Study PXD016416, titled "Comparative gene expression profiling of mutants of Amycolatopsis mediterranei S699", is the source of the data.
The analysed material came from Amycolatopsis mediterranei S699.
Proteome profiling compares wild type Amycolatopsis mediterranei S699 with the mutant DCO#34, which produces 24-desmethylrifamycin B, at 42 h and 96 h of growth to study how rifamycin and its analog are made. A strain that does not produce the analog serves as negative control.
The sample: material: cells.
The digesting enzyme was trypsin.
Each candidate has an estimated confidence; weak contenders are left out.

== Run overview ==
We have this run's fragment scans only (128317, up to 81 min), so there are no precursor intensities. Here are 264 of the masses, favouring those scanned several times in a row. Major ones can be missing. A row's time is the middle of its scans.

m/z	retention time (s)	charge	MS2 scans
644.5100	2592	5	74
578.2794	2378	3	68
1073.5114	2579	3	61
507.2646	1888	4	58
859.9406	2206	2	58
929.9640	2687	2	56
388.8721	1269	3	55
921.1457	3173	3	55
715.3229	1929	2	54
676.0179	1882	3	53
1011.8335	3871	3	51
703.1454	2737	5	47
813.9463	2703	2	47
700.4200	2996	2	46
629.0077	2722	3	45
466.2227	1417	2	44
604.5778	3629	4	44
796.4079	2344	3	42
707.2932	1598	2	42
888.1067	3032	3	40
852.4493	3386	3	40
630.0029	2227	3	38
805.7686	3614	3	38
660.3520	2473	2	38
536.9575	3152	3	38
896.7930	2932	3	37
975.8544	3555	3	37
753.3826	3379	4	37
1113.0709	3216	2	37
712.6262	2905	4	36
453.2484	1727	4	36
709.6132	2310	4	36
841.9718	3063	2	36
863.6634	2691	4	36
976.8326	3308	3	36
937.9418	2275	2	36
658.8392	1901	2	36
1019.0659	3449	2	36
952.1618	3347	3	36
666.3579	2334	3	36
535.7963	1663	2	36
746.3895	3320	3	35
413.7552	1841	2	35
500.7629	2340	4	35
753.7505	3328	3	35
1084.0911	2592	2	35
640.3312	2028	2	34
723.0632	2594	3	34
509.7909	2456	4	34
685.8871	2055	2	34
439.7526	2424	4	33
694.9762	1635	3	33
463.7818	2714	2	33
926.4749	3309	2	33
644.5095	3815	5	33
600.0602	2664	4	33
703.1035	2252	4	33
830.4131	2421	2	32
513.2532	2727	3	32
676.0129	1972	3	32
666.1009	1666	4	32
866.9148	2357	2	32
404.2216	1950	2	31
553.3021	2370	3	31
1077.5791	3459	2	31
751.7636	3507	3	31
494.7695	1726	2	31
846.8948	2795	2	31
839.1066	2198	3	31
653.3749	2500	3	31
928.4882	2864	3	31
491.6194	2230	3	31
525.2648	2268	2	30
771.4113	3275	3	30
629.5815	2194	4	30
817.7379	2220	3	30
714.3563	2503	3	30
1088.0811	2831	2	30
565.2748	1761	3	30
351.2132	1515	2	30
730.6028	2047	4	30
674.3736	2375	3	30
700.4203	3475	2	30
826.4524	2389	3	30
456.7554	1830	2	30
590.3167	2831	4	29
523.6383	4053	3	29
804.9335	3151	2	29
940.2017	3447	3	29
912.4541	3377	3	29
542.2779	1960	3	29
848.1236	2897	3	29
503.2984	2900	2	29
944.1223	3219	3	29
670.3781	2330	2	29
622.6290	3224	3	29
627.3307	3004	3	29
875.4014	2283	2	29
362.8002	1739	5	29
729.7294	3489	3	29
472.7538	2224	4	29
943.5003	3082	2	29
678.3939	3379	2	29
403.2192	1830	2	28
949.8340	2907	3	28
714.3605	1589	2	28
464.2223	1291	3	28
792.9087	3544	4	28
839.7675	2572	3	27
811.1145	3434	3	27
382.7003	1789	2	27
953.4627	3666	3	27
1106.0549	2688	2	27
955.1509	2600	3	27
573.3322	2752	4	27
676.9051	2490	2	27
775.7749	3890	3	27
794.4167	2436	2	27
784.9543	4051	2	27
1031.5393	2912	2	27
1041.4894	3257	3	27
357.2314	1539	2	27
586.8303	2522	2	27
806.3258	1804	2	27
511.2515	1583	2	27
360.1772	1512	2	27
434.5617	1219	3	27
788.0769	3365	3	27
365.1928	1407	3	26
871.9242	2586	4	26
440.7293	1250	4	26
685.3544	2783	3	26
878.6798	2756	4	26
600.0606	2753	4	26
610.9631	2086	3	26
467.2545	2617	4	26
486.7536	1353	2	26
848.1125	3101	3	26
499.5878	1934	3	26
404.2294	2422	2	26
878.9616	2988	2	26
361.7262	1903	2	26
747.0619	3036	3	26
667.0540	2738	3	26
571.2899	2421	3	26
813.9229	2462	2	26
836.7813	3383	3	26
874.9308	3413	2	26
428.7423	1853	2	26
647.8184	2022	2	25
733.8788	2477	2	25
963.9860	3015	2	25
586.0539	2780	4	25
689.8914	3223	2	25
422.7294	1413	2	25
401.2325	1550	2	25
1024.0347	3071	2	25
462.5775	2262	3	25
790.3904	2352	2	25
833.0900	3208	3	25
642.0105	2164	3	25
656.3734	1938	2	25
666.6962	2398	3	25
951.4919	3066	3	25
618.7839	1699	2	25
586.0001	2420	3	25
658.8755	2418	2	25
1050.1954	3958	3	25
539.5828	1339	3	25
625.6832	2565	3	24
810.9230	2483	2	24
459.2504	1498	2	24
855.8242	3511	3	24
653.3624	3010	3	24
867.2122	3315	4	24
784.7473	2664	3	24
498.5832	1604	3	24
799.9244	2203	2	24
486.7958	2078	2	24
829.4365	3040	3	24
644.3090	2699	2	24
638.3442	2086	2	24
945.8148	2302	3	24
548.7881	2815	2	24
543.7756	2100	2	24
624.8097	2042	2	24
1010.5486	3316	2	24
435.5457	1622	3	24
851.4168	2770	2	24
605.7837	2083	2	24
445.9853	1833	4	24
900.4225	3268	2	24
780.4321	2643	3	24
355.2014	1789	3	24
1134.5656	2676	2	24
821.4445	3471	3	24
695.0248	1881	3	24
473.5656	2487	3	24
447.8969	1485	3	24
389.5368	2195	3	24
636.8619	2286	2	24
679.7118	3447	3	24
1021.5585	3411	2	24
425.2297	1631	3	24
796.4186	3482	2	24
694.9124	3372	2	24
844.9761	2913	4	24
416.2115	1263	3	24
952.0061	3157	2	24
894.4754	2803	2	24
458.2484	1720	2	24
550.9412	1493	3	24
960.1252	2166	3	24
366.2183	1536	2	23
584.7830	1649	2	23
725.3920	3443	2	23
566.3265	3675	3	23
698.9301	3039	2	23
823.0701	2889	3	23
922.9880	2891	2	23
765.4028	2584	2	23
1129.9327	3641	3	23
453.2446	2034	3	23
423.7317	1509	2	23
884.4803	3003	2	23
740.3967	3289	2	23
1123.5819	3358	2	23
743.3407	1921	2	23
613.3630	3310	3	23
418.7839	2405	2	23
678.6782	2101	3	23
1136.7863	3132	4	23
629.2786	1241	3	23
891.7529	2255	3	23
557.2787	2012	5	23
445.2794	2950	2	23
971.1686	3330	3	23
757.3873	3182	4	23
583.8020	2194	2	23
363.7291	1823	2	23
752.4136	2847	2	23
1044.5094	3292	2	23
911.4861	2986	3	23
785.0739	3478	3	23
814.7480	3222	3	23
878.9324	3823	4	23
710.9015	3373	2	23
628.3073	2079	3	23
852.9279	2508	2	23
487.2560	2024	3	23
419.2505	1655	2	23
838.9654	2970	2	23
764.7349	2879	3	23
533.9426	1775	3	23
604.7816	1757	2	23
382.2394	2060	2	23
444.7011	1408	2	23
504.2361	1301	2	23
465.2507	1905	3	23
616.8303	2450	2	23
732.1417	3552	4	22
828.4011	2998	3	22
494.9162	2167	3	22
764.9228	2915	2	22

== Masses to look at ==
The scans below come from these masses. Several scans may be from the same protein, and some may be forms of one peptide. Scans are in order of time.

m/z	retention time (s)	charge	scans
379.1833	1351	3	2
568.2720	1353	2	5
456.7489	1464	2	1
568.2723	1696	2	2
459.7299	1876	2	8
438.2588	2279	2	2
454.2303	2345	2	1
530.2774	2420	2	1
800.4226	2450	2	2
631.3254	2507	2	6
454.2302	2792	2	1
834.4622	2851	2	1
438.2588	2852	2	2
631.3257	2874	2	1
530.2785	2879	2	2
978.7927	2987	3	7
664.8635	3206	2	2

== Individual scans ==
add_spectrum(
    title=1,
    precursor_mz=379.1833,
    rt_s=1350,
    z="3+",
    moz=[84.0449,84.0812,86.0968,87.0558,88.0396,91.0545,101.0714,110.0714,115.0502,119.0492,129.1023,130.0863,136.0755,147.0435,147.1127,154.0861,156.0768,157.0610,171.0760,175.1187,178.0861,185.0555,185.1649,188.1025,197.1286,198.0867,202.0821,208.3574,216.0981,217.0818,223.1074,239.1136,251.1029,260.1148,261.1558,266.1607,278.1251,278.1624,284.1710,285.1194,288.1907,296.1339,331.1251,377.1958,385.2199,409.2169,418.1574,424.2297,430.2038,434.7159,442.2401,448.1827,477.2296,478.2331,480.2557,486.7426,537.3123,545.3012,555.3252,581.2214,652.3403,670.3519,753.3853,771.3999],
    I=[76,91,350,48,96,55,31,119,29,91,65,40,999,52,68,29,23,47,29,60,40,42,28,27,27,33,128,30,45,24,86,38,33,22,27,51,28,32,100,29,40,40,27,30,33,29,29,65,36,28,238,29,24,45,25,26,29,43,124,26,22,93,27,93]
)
What each peak is:
y1 +K: 147.1127
y2 +H: 284.1710
y3 +T: 385.2199
y4 +G: 442.2401
y5 +L: 555.3252
y5(2+): 278.1624
y6 +D: 670.3519
y7 +T: 771.3999
y9(2+) +SN: 486.7426
b2 +YS: 251.1029
b5 +NTD: 581.2214
y1-H2O: 129.1023
y1-NH3: 130.0863
y2-H2O: 266.1607
y4-H2O: 424.2297
y5-H2O: 537.3123
y6-H2O: 652.3403
y7-H2O: 753.3853
y7-H2O(2+): 377.1958
y8-NH3(2+): 434.7159
y9-NH3(2+): 478.2331
b4-H2O: 448.1827
a2: 223.1074
int. NT-CO: 188.1025
int. NT-H2O: 198.0867
int. SN: 202.0821
int. NT: 216.0981
int. TD: 217.0818
int. TH: 239.1136
int. GTH-H2O: 278.1251
int. GTH: 296.1339
int. NTD: 331.1251
int. LGTH: 409.2169
int. SNTD: 418.1574
imm(K-NH3): 84.0812
imm(L/I): 86.0968
imm(N): 87.0558
imm(D): 88.0396
imm(H): 110.0714
imm(Y): 136.0755
Proposed peptides:
  YSNTDLGTHK (secure)
From: Acetolactate synthase (RAM_08560, A0A9R0NT73)

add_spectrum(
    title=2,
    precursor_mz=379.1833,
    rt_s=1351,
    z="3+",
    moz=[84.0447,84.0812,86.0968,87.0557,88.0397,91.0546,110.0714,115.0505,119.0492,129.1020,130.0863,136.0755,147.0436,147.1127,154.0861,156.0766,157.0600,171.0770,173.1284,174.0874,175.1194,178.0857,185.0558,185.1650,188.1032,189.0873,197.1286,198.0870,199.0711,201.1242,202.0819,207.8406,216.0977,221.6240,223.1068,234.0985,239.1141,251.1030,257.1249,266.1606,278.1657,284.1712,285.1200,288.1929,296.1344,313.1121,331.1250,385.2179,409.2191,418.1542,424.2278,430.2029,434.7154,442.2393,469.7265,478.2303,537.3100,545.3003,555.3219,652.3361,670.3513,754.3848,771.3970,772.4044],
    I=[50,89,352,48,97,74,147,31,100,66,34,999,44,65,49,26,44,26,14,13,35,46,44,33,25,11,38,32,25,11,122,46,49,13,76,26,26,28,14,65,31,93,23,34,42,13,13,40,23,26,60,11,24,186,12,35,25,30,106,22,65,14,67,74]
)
The same precursor as scan 1 and at about the same time. The peaks in common include that scan's y1, y2, y3, y4, y5, y5(2+), y6 and y7.
What each peak is:
y1 +K: 147.1127
y2 +H: 284.1712
y3 +T: 385.2179
y4 +G: 442.2393
y4(2+): 221.6240
y5 +L: 555.3219
y5(2+): 278.1657
y6 +D: 670.3513
y7 +T: 771.3970
b2 +YS: 251.1030
y1-H2O: 129.1020
y1-NH3: 130.0863
y2-H2O: 266.1606
y4-H2O: 424.2278
y5-H2O: 537.3100
y6-H2O: 652.3361
y8-NH3(2+): 434.7154
y9-NH3(2+): 478.2303
a2: 223.1068
int. SN-CO: 174.0874
int. NT-CO: 188.1032
int. NT-H2O: 198.0870
int. SN: 202.0819
int. NT: 216.0977
int. TH: 239.1141
int. GTH: 296.1344
int. NTD-H2O: 313.1121
int. NTD: 331.1250
int. LGTH: 409.2191
int. SNTD: 418.1542
imm(K-NH3): 84.0812
imm(L/I): 86.0968
imm(N): 87.0557
imm(D): 88.0397
imm(H): 110.0714
imm(Y): 136.0755
Proposed peptides:
  YSNTDLGTHK (secure)
From: Acetolactate synthase (RAM_08560, A0A9R0NT73)

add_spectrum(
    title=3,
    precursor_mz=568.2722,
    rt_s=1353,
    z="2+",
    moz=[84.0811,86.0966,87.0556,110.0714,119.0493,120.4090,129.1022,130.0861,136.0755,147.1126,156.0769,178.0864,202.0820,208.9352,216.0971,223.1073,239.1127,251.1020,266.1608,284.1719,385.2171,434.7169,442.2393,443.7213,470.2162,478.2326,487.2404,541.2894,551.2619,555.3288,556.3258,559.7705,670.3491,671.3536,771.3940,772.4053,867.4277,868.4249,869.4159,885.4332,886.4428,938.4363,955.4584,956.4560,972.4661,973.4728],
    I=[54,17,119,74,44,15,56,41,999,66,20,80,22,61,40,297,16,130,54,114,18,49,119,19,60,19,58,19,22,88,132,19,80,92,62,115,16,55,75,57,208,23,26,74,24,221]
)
The same neutral mass as scan 1, in a different charge state and at about the same time. Shared peaks include that scan's b2, y1, y2, y3, y4, y5, y6 and y7.
What each peak is:
y1 +K: 147.1126
y2 +H: 284.1719
y3 +T: 385.2171
y4 +G: 442.2393
y5 +L: 555.3288
y6 +D: 670.3491
y7 +T: 771.3940
y8 +N: 885.4332
y9 +S: 972.4661
b2 +YS: 251.1020
y1-H2O: 129.1022
y1-NH3: 130.0861
y2-H2O: 266.1608
y8-H2O: 867.4277
y8-NH3: 868.4249
y8-NH3(2+): 434.7169
y9-NH3: 955.4584
y9-NH3(2+): 478.2326
a2: 223.1073
int. SN: 202.0820
int. NT: 216.0971
int. TH: 239.1127
imm(K-NH3): 84.0811
imm(L/I): 86.0966
imm(N): 87.0556
imm(H): 110.0714
imm(Y): 136.0755
Proposed peptides:
  YSNTDLGTHK (secure)
From: Acetolactate synthase (RAM_08560, A0A9R0NT73)

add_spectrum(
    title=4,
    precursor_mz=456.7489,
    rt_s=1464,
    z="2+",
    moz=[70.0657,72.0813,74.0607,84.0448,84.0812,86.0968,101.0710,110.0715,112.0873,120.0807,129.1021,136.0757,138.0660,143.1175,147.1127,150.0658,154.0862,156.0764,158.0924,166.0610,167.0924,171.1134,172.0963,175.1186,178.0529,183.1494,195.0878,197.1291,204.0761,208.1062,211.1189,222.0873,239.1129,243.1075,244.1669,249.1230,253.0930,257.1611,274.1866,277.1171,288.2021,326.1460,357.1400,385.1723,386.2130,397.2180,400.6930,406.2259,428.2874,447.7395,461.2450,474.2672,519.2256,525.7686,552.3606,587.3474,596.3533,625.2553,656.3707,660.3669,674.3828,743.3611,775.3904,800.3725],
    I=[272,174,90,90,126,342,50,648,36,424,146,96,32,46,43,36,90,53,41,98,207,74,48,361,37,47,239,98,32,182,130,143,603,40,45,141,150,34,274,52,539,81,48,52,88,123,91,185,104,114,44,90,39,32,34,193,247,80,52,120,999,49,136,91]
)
What each peak is:
y1 +R: 175.1186
y2 +V: 274.1866
y4 +AE: 474.2672
y5 +L: 587.3474
y6 +S: 674.3828
y7(2+) +H: 406.2259
b2 +TH: 239.1129
b3 +S: 326.1460
y1-NH3: 158.0924
y2-NH3: 257.1611
y6-H2O: 656.3707
y7-H2O(2+): 397.2180
a1: 74.0607
a2: 211.1189
precursor-H2O(2+): 447.7395
imm(V): 72.0813
imm(E-H2O): 84.0448
imm(L/I): 86.0968
imm(H): 110.0715
imm(R-NH3): 112.0873
Proposed peptides:
  THSLAEVR (secure)
From: Lysine--tRNA ligase (lysS, A0A9R0UE08)

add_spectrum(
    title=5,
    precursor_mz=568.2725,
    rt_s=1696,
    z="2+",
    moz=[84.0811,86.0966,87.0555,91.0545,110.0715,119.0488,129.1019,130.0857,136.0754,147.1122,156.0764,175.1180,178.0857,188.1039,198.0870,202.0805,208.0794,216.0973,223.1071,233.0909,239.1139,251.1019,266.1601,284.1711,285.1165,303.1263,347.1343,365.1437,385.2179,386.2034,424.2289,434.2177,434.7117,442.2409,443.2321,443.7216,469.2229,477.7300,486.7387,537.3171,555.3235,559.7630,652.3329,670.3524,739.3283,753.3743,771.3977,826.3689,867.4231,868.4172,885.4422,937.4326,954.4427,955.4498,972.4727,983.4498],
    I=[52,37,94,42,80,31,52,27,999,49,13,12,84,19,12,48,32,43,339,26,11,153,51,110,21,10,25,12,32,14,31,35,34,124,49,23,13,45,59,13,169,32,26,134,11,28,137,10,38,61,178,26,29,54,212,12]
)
The same precursor as scan 3, but 6 min later. Recurring here: scan 3's y2, y3, y4, y5, y6, y7, y8 and y9.
What each peak is:
y1 +K: 147.1122
y2 +H: 284.1711
y3 +T: 385.2179
y4 +G: 442.2409
y5 +L: 555.3235
y6 +D: 670.3524
y7 +T: 771.3977
y7(2+): 386.2034
y8 +N: 885.4422
y9 +S: 972.4727
y9(2+): 486.7387
b2 +YS: 251.1019
b3 +N: 365.1437
y1-H2O: 129.1019
y1-NH3: 130.0857
y2-H2O: 266.1601
y4-H2O: 424.2289
y5-H2O: 537.3171
y6-H2O: 652.3329
y8-H2O: 867.4231
y8-NH3: 868.4172
y8-H2O(2+): 434.2177
y8-NH3(2+): 434.7117
y9-NH3: 955.4498
y9-H2O(2+): 477.7300
b2-H2O: 233.0909
b3-H2O: 347.1343
a2: 223.1071
precursor-NH3(2+): 559.7630
int. NT-CO: 188.1039
int. NT-H2O: 198.0870
int. SN: 202.0805
int. NT: 216.0973
int. TH: 239.1139
imm(K-NH3): 84.0811
imm(L/I): 86.0966
imm(N): 87.0555
imm(H): 110.0715
imm(Y): 136.0754
Proposed peptides:
  YSNTDLGTHK (secure)
From: Acetolactate synthase (RAM_08560, A0A9R0NT73)

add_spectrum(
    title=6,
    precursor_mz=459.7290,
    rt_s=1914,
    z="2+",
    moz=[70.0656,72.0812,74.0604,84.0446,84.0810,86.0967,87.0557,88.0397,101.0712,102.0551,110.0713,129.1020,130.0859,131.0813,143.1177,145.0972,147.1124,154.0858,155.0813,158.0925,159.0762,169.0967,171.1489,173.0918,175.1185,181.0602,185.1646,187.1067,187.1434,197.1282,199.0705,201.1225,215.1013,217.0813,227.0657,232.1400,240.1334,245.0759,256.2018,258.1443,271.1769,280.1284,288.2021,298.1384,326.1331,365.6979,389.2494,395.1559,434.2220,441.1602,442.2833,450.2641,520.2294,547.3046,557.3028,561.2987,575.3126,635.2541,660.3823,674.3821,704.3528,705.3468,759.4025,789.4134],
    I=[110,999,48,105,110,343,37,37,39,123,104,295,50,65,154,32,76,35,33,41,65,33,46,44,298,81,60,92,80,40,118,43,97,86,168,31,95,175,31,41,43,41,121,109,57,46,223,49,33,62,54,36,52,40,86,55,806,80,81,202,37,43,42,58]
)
What each peak is:
y1 +R: 175.1185
y2 +I: 288.2021
y3 +T: 389.2494
y5 +DA: 575.3126
y6 +V: 674.3821
y7 +D: 789.4134
b2 +ED: 245.0759
y1-NH3: 158.0925
y2-NH3: 271.1769
y5-H2O: 557.3028
b2-H2O: 227.0657
b3-H2O: 326.1331
b4-H2O: 441.1602
a1: 102.0551
a2: 217.0813
int. AT-CO: 145.0972
int. AT-H2O: 155.0813
int. AT: 173.0918
int. DV-CO: 187.1067
int. DV: 215.1013
imm(V): 72.0812
imm(T): 74.0604
imm(E-H2O): 84.0446
imm(L/I): 86.0967
imm(D): 88.0397
Proposed peptides:
  EDVDATIR (secure)
From: Acetolactate synthase (RAM_08560, A0A9R0NT73)

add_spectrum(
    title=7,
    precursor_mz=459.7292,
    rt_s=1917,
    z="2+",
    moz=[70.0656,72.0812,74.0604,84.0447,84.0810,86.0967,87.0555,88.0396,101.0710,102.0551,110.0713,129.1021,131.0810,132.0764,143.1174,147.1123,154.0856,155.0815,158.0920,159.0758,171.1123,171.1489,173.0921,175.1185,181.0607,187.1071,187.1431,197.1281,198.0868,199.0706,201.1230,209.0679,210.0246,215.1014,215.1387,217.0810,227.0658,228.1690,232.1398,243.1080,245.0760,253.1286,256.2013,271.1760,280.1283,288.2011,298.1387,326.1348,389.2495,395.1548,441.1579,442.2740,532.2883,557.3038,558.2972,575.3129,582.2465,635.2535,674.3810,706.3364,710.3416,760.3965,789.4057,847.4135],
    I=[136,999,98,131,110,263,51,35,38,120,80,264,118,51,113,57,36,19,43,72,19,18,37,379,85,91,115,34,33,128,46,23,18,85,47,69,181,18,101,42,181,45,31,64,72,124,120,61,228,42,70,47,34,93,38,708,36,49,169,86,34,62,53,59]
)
The same precursor as scan 6 and at about the same time. Shared peaks include that scan's b2, y1, y2, y3, y5, y6 and y7.
What each peak is:
y1 +R: 175.1185
y2 +I: 288.2011
y3 +T: 389.2495
y5 +DA: 575.3129
y6 +V: 674.3810
y7 +D: 789.4057
b2 +ED: 245.0760
y1-NH3: 158.0920
y2-NH3: 271.1760
y4-H2O: 442.2740
y5-H2O: 557.3038
b2-H2O: 227.0658
b3-H2O: 326.1348
b4-H2O: 441.1579
a1: 102.0551
a2: 217.0810
int. AT-H2O: 155.0815
int. AT: 173.0921
int. DV-CO: 187.1071
int. TI-CO: 187.1431
int. TI-H2O: 197.1281
int. DV: 215.1014
int. TI: 215.1387
imm(V): 72.0812
imm(T): 74.0604
imm(E-H2O): 84.0447
imm(L/I): 86.0967
imm(D): 88.0396
Proposed peptides:
  EDVDATIR (secure)
From: Acetolactate synthase (RAM_08560, A0A9R0NT73)

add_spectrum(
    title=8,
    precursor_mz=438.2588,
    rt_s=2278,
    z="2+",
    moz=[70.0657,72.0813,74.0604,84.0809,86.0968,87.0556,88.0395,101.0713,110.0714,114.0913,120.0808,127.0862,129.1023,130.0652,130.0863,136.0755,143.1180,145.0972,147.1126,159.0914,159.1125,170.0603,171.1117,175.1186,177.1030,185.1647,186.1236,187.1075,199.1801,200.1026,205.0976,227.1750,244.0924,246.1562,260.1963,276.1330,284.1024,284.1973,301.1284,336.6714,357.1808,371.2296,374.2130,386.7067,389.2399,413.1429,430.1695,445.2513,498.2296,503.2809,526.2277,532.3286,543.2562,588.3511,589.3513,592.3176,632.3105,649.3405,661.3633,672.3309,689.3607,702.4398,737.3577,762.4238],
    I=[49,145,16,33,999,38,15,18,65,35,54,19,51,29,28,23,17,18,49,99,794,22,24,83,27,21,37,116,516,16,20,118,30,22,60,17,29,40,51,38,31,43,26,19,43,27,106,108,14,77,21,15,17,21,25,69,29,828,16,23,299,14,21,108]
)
What each peak is:
y1 +R: 175.1186
y2 +A: 246.1562
y3 +Q: 374.2130
y4 +A: 445.2513
y5 +F: 592.3176
y6 +G: 649.3405
y7 +L: 762.4238
b2 +LL: 227.1750
b3 +G: 284.1973
y6-NH3: 632.3105
a2: 199.1801
int. LG-CO: 143.1180
int. LG: 171.1117
int. GF-CO: 177.1030
int. AQ: 200.1026
int. GF: 205.0976
int. GFA: 276.1330
imm(L/I): 86.0968
imm(Q): 101.0713
imm(F): 120.0808
Proposed peptides:
  LLGFAQAR (secure)
From: Lysine--tRNA ligase (lysS, A0A9R0UE08)

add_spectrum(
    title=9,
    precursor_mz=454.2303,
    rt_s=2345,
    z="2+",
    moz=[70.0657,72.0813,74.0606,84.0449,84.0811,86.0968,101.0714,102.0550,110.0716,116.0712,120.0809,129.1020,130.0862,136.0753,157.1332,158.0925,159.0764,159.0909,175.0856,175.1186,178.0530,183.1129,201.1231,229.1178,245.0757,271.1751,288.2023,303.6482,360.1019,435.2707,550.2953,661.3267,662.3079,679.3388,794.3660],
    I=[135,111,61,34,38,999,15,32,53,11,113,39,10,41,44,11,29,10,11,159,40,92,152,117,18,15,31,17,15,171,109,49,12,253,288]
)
What each peak is:
y1 +R: 175.1186
y2 +L: 288.2023
y3 +F: 435.2707
y4 +D: 550.2953
y5 +E: 679.3388
y6 +D: 794.3660
b2 +LD: 229.1178
y1-NH3: 158.0925
y2-NH3: 271.1751
y5-H2O: 661.3267
y5-NH3: 662.3079
a2: 201.1231
int. DE: 245.0757
int. DED: 360.1019
imm(E-H2O): 84.0449
imm(L/I): 86.0968
imm(E): 102.0550
imm(F): 120.0809
Proposed peptides:
  LDEDFLR (secure)
From: Lysine--tRNA ligase (lysS, A0A9R0UE08)

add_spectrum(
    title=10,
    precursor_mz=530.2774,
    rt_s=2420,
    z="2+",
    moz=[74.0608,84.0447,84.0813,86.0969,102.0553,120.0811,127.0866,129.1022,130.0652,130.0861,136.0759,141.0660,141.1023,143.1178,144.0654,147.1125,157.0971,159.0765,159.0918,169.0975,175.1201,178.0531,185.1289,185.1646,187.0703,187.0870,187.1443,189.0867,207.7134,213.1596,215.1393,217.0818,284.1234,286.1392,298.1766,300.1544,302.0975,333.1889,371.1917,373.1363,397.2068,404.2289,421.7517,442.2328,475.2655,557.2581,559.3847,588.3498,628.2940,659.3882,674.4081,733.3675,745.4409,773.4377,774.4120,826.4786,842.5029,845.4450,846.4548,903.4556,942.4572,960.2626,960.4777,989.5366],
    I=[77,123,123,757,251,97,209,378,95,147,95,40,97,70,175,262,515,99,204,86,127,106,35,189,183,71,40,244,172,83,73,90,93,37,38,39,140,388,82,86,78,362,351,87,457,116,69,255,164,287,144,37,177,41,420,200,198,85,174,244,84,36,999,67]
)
What each peak is:
y1 +K: 147.1125
y2 +W: 333.1889
y3 +A: 404.2289
y4 +A: 475.2655
y5 +L: 588.3498
y6 +A: 659.3882
y7 +D: 774.4120
y8 +E: 903.4556
y9 +G: 960.4777
b2 +VG: 157.0971
b3 +E: 286.1392
y1-NH3: 130.0861
a2: 129.1022
int. GE-CO: 159.0765
int. AL: 185.1289
int. GE: 187.0703
int. DAL: 300.1544
int. GED: 302.0975
int. DALA: 371.1917
int. GEDA: 373.1363
imm(E-H2O): 84.0447
imm(K-NH3): 84.0813
imm(L/I): 86.0969
imm(E): 102.0553
imm(W): 159.0918
Proposed peptides:
  VGEDALAAWK (secure)
From: Lysine--tRNA ligase (lysS, A0A9R0UE08)

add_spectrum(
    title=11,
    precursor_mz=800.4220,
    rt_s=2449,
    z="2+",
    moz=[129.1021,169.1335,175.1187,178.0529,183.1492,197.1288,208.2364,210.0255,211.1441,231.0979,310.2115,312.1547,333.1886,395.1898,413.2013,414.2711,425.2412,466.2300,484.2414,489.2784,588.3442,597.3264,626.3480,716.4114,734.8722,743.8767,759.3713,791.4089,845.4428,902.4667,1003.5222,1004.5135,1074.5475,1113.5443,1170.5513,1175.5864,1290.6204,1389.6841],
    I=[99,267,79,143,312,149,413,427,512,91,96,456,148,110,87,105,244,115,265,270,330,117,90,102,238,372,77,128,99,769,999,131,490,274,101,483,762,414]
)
What each peak is:
y1 +R: 175.1187
y3 +TG: 333.1886
y5 +GV: 489.2784
y6 +V: 588.3442
y7 +Q: 716.4114
y8 +E: 845.4428
y9 +G: 902.4667
y10 +T: 1003.5222
y11 +A: 1074.5475
y12 +T: 1175.5864
y13 +D: 1290.6204
y14 +V: 1389.6841
y15(2+) +P: 743.8767
b2 +LP: 211.1441
b3 +V: 310.2115
b4 +D: 425.2412
b6 +TA: 597.3264
y15-H2O(2+): 734.8722
a2: 183.1492
precursor-H2O(2+): 791.4089
int. PV-CO: 169.1335
int. PV: 197.1288
int. PVD: 312.1547
int. PVDT: 413.2013
int. PVDTA: 484.2414
Proposed peptides:
  LPVDTATGEQVGVTGR (secure)
From: Lysine--tRNA ligase (lysS, A0A9R0UE08)

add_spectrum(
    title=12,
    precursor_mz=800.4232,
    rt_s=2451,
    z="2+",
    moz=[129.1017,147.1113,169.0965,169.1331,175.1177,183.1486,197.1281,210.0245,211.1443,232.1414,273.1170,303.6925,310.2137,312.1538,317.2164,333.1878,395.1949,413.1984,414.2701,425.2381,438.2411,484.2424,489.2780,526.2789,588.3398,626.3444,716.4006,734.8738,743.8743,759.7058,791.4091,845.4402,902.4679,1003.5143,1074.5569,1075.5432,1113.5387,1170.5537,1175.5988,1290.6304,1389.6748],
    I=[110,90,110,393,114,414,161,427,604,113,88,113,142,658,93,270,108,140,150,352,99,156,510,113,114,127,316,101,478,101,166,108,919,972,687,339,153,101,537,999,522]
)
The same precursor as scan 11 and at about the same time. Shared peaks include scan 11's y8, y9, y10, y11, y12, y13, y14 and y15(2+).
What each peak is:
y1 +R: 175.1177
y2 +G: 232.1414
y3 +T: 333.1878
y5 +GV: 489.2780
y6 +V: 588.3398
y7 +Q: 716.4006
y8 +E: 845.4402
y9 +G: 902.4679
y10 +T: 1003.5143
y11 +A: 1074.5569
y12 +T: 1175.5988
y13 +D: 1290.6304
y14 +V: 1389.6748
y15(2+) +P: 743.8743
b2 +LP: 211.1443
b3 +V: 310.2137
b4 +D: 425.2381
b5 +T: 526.2789
y15-H2O(2+): 734.8738
a2: 183.1486
precursor-H2O(2+): 791.4091
int. PV-CO: 169.1331
int. PV: 197.1281
int. PVD: 312.1538
int. PVDTA: 484.2424
Proposed peptides:
  LPVDTATGEQVGVTGR (secure)
From: Lysine--tRNA ligase (lysS, A0A9R0UE08)

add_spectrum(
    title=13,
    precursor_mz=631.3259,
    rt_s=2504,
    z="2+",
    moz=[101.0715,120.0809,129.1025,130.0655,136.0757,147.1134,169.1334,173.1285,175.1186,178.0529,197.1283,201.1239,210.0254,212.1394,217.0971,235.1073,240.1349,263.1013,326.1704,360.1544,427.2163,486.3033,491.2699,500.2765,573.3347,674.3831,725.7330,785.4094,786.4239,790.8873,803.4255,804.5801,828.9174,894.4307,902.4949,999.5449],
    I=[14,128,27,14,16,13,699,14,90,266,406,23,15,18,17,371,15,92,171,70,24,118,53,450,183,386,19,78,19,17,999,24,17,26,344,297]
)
What each peak is:
y1 +R: 175.1186
y4 +PLT: 486.3033
y5 +S: 573.3347
y6 +T: 674.3831
y7 +E: 803.4255
y8 +V: 902.4949
y9 +P: 999.5449
y9(2+): 500.2765
b2 +DF: 263.1013
b3 +P: 360.1544
y7-H2O: 785.4094
y9-H2O(2+): 491.2699
a2: 235.1073
int. PV-CO: 169.1334
int. PV: 197.1283
int. PVE: 326.1704
int. PVET: 427.2163
imm(F): 120.0809
Proposed peptides:
  DFPVETSPLTR (secure)
From: Lysine--tRNA ligase (lysS, A0A9R0UE08)

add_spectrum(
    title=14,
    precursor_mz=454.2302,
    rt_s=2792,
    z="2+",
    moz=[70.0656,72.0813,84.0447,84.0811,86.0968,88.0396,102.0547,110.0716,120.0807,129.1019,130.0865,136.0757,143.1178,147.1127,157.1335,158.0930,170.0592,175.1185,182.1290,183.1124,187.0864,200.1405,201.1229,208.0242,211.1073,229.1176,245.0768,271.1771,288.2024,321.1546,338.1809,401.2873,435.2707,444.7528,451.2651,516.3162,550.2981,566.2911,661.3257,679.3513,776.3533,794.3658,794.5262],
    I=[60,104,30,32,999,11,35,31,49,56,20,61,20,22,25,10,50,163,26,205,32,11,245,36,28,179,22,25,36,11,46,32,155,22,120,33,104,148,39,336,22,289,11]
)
Same precursor as scan 9, but 7 min later. Shared peaks include scan 9's b2, y1, y2, y3, y4 and y6.
What each peak is:
y1 +R: 175.1185
y2 +L: 288.2024
y3 +F: 435.2707
y4 +D: 550.2981
y6 +DE: 794.3658
b2 +LD: 229.1176
y1-NH3: 158.0930
y2-NH3: 271.1771
y5-H2O: 661.3257
y6-H2O: 776.3533
b2-H2O: 211.1073
a2: 201.1229
int. DE: 245.0768
imm(E-H2O): 84.0447
imm(L/I): 86.0968
imm(D): 88.0396
imm(E): 102.0547
imm(F): 120.0807
Proposed peptides:
  LDEDFLR (secure)
From: Lysine--tRNA ligase (lysS, A0A9R0UE08)

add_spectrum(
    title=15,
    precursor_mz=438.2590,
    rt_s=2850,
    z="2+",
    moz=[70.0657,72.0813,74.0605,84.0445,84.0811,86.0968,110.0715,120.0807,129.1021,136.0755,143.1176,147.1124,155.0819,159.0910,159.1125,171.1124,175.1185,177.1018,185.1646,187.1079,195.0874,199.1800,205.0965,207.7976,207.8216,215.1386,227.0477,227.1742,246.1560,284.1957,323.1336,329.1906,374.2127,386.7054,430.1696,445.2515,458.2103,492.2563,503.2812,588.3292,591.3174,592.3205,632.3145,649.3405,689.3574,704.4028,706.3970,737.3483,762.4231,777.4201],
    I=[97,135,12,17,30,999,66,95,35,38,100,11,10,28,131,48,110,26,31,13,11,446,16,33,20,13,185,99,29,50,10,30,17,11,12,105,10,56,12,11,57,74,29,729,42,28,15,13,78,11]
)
Same precursor as scan 8, but 10 min later. The peaks in common include scan 8's b3, y1, y2, y3, y4, y5, y6 and y7.
What each peak is:
y1 +R: 175.1185
y2 +A: 246.1560
y3 +Q: 374.2127
y4 +A: 445.2515
y5 +F: 592.3205
y6 +G: 649.3405
y7 +L: 762.4231
b2 +LL: 227.1742
b3 +G: 284.1957
y6-NH3: 632.3145
a2: 199.1800
int. LG-CO: 143.1176
int. LG: 171.1124
int. GF-CO: 177.1018
int. GF: 205.0965
imm(Q-NH3): 84.0445
imm(L/I): 86.0968
imm(F): 120.0807
Proposed peptides:
  LLGFAQAR (secure)
From: Lysine--tRNA ligase (lysS, A0A9R0UE08)

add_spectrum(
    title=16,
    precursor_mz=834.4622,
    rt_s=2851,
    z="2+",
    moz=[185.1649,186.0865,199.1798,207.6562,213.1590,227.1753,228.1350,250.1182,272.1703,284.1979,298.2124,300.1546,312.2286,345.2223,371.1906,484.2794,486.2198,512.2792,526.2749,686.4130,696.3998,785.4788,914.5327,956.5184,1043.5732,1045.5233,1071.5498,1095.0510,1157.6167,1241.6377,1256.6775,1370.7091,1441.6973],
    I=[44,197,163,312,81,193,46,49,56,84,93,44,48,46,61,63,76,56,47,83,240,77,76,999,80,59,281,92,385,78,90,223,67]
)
What each peak is:
y2 +PR: 272.1703
y6: 696.3998
y8 +PY: 956.5184
y9 +D: 1071.5498
y11 +GI: 1241.6377
y12 +E: 1370.7091
b2 +IL: 227.1753
b3 +A: 298.2124
b5 +EG: 484.2794
a2: 199.1798
int. EGI: 300.1546
int. LAEG: 371.1906
Proposed peptides:
  ILAEGIDPYPVEVPR (probable)
From: Lysine--tRNA ligase (lysS, A0A9R0UE08)
Probable co-eluting peptide: GQINVNEEVEIVGIR (2+), giving b2 186.0865, y3 345.2223, b5 512.2792, y8 914.5327, y9 1043.5732, y10 1157.6167, y11 1256.6775

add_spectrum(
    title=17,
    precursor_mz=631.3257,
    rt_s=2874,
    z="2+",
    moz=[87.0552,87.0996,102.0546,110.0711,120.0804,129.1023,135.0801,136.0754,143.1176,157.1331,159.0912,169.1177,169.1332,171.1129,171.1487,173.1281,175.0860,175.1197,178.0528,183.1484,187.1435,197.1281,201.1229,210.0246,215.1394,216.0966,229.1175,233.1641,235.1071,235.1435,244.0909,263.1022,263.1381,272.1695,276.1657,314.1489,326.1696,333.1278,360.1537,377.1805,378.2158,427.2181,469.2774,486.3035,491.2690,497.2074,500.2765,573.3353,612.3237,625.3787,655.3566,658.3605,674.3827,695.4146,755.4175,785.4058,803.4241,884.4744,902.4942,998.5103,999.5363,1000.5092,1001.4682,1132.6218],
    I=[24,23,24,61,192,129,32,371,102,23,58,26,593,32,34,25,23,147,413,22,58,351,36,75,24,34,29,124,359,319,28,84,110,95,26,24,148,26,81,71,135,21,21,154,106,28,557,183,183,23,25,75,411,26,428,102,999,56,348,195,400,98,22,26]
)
The same precursor as scan 13, but 6 min later. Recurring here: that scan's y1, y4, y5, y6, y7, y8, y9 and y9(2+).
What each peak is:
y1 +R: 175.1197
y2 +T: 276.1657
y4 +PL: 486.3035
y5 +S: 573.3353
y6 +T: 674.3827
y7 +E: 803.4241
y8 +V: 902.4942
y9 +P: 999.5363
y9(2+): 500.2765
b2 +DF: 263.1022
b3 +P: 360.1537
y4-NH3: 469.2774
y8-H2O: 884.4744
y9-H2O(2+): 491.2690
a2: 235.1071
int. PV-CO: 169.1332
int. LT-CO: 187.1435
int. PV: 197.1281
int. VE-CO: 201.1229
int. LT: 215.1394
int. VE: 229.1175
int. PVE: 326.1696
int. PVET: 427.2181
imm(E): 102.0546
imm(F): 120.0804
Proposed peptides:
  DFPVETSPLTR (secure)
From: Lysine--tRNA ligase (lysS, A0A9R0UE08)

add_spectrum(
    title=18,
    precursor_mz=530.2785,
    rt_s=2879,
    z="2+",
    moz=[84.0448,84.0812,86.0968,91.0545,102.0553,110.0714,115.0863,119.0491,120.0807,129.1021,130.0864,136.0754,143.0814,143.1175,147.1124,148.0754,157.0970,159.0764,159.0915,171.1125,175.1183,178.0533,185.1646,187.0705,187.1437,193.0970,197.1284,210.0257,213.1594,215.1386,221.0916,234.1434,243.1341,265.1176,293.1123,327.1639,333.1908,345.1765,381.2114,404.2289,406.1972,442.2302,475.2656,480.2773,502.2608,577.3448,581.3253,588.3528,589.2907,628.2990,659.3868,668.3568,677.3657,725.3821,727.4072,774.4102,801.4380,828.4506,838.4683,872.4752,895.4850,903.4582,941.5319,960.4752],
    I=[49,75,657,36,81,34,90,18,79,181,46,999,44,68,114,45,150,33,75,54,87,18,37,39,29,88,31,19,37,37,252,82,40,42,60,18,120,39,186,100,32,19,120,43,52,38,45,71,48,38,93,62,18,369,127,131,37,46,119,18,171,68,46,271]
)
Same precursor as scan 10, but 8 min later. Shared peaks include scan 10's y2, y3, y4, y5, y6, y7, y8 and y9.
What each peak is:
y1 +K: 147.1124
y2 +W: 333.1908
y3 +A: 404.2289
y4 +A: 475.2656
y5 +L: 588.3528
y6 +A: 659.3868
y7 +D: 774.4102
y8 +E: 903.4582
y9 +G: 960.4752
b2 +VG: 157.0970
y1-NH3: 130.0864
a2: 129.1021
imm(E-H2O): 84.0448
imm(K-NH3): 84.0812
imm(L/I): 86.0968
imm(E): 102.0553
imm(W): 159.0915
Proposed peptides:
  VGEDALAAWK (secure)
From: Lysine--tRNA ligase (lysS, A0A9R0UE08)
Probable co-eluting peptide: YGLGSTVFSK (2+), giving b2 221.0916, y2 234.1434, y3 381.2114, y4 480.2773, y5 581.3253, y6 668.3568, y7 725.3821, y8 838.4683, y9 895.4850

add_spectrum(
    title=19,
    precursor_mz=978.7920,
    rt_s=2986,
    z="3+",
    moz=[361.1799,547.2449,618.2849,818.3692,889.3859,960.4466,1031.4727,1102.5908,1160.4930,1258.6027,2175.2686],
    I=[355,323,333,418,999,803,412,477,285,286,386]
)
What each peak is:
y3 +GER: 361.1799
y5 +GE: 547.2449
y6 +A: 618.2849
y8 +EA: 818.3692
y9 +A: 889.3859
y10 +A: 960.4466
y11 +A: 1031.4727
Proposed peptides:
  GIRPLFDDDEVSVETTEAAAEAAGEGER (probable)
From: Acetolactate synthase (RAM_08560, A0A9R0NT73)

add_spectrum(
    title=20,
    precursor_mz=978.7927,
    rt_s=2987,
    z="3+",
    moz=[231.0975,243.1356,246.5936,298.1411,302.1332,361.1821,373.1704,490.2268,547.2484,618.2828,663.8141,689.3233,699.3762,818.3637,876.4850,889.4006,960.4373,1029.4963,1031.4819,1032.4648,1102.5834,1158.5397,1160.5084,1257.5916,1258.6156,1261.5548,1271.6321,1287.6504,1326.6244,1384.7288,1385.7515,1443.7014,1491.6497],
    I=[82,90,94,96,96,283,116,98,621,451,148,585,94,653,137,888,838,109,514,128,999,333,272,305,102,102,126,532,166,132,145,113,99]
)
Same precursor as scan 19 and at about the same time. Recurring here: scan 19's y3, y5, y6, y8, y9, y10 and y11.
What each peak is:
y3 +GER: 361.1821
y4 +E: 490.2268
y5 +G: 547.2484
y6 +A: 618.2828
y7 +A: 689.3233
y8 +E: 818.3637
y9 +A: 889.4006
y10 +A: 960.4373
y11 +A: 1031.4819
y12 +E: 1160.5084
y13 +T: 1261.5548
y15 +ET: 1491.6497
b9: 1029.4963
b10 +E: 1158.5397
b11 +V: 1257.5916
b13 +SV: 1443.7014
b12-H2O: 1326.6244
b12-H2O(2+): 663.8141
int. ET: 231.0975
int. TEA: 302.1332
int. TEAA: 373.1704
Proposed peptides:
  GIRPLFDDDEVSVETTEAAAEAAGEGER (secure)
From: Acetolactate synthase (RAM_08560, A0A9R0NT73)

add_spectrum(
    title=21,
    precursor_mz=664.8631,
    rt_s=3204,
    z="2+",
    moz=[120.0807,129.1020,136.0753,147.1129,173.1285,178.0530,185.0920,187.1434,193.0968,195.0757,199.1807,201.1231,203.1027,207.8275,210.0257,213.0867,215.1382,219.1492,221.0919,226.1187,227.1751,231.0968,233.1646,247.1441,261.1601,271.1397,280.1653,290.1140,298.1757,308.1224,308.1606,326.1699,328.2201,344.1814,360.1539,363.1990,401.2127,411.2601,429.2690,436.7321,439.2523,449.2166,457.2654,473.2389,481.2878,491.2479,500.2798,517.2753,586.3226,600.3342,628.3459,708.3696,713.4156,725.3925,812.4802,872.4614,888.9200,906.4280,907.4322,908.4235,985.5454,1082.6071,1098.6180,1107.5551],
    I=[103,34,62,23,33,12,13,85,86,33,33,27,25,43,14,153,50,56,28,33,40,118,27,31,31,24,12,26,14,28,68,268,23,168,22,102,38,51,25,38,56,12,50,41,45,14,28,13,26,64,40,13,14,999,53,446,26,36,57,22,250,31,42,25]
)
What each peak is:
y3 +RPE: 401.2127
y4 +V: 500.2798
y5 +Q: 628.3459
y6 +P: 725.3925
y6(2+): 363.1990
y7 +F: 872.4614
y7(2+): 436.7321
y8 +L: 985.5454
y9 +I: 1098.6180
y10(2+) +T: 600.3342
b2 +ET: 231.0968
b3 +I: 344.1814
b4 +L: 457.2654
y6-NH3: 708.3696
b2-H2O: 213.0867
b3-H2O: 326.1699
b4-H2O: 439.2523
b5-H2O: 586.3226
a2: 203.1027
a4: 429.2690
int. TI-CO: 187.1434
int. IL-CO: 199.1807
int. TI: 215.1382
int. PQ: 226.1187
int. IL: 227.1751
int. LF-CO: 233.1646
int. LF: 261.1601
int. TIL: 328.2201
int. PQVR: 481.2878
imm(F): 120.0807
Proposed peptides:
  ETILFPQVRPE (secure)
From: Lysine--tRNA ligase (lysS, A0A9R0UE08)

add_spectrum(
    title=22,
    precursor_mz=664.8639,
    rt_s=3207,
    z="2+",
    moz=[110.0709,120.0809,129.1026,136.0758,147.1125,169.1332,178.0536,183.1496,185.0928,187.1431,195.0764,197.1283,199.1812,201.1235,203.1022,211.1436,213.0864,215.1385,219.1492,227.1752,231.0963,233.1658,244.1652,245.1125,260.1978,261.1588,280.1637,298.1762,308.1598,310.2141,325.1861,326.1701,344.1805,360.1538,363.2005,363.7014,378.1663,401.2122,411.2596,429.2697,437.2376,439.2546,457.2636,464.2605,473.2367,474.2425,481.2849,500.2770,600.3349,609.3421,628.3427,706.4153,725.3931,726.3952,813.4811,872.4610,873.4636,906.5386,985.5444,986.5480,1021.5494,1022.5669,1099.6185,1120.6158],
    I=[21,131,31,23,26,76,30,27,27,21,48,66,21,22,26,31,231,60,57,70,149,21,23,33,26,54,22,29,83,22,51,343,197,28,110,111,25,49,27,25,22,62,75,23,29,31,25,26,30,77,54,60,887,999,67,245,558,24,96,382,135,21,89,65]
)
Same precursor as scan 21 and at about the same time. The peaks in common include that scan's y3, y4, y5, y6, y6(2+), y7, y8 and y10(2+).
What each peak is:
y2 +PE: 245.1125
y3 +R: 401.2122
y4 +V: 500.2770
y5 +Q: 628.3427
y6 +P: 725.3931
y6(2+): 363.2005
y7 +F: 872.4610
y8 +L: 985.5444
y10(2+) +TI: 600.3349
b2 +ET: 231.0963
b3 +I: 344.1805
b4 +L: 457.2636
b2-H2O: 213.0864
b3-H2O: 326.1701
b4-H2O: 439.2546
a2: 203.1022
a4: 429.2697
int. TI-CO: 187.1431
int. TI-H2O: 197.1283
int. IL-CO: 199.1812
int. TI: 215.1385
int. IL: 227.1752
int. LF-CO: 233.1658
int. LF: 261.1588
int. PQV: 325.1861
int. PQVR: 481.2849
imm(F): 120.0809
Proposed peptides:
  ETILFPQVRPE (secure)
From: Lysine--tRNA ligase (lysS, A0A9R0UE08)

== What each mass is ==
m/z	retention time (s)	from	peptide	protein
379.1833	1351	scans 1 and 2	YSNTDLGTHK	Acetolactate synthase (A0A9R0NT73)
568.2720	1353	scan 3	YSNTDLGTHK	Acetolactate synthase (A0A9R0NT73)
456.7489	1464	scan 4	THSLAEVR	lysS
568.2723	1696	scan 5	YSNTDLGTHK	Acetolactate synthase (A0A9R0NT73)
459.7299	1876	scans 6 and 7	EDVDATIR	Acetolactate synthase (A0A9R0NT73)
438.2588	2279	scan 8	LLGFAQAR	lysS
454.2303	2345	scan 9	LDEDFLR	lysS
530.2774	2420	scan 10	VGEDALAAWK	lysS
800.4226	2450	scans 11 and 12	LPVDTATGEQVGVTGR	lysS
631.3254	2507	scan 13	DFPVETSPLTR	lysS
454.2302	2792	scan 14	LDEDFLR	lysS
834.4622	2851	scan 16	ILAEGIDPYPVEVPR	lysS
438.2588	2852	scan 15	LLGFAQAR	lysS
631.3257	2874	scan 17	DFPVETSPLTR	lysS
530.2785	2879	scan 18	VGEDALAAWK	lysS
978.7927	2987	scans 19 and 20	GIRPLFDDDEVSVETTEAAAEAAGEGER	Acetolactate synthase (A0A9R0NT73)
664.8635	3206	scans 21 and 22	ETILFPQVRPE	lysS

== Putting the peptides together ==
- Scans 1, 2, 3, 5, 6, 7, 19 and 20: 3 peptides of Acetolactate synthase (RAM_08560, A0A9R0NT73). These scans cover residues 491-500, 524-531 and 571-598 of its 598 residues.
- Scans 4, 8, 9, 10, 11, 12, 13, 14, 15, 16, 17, 18, 21 and 22: 8 peptides of Lysine--tRNA ligase (lysS, A0A9R0UE08). These scans cover residues 30-52, 58-73, 105-114, 351-358, 392-402, 457-463 and 493-503 of its 503 residues.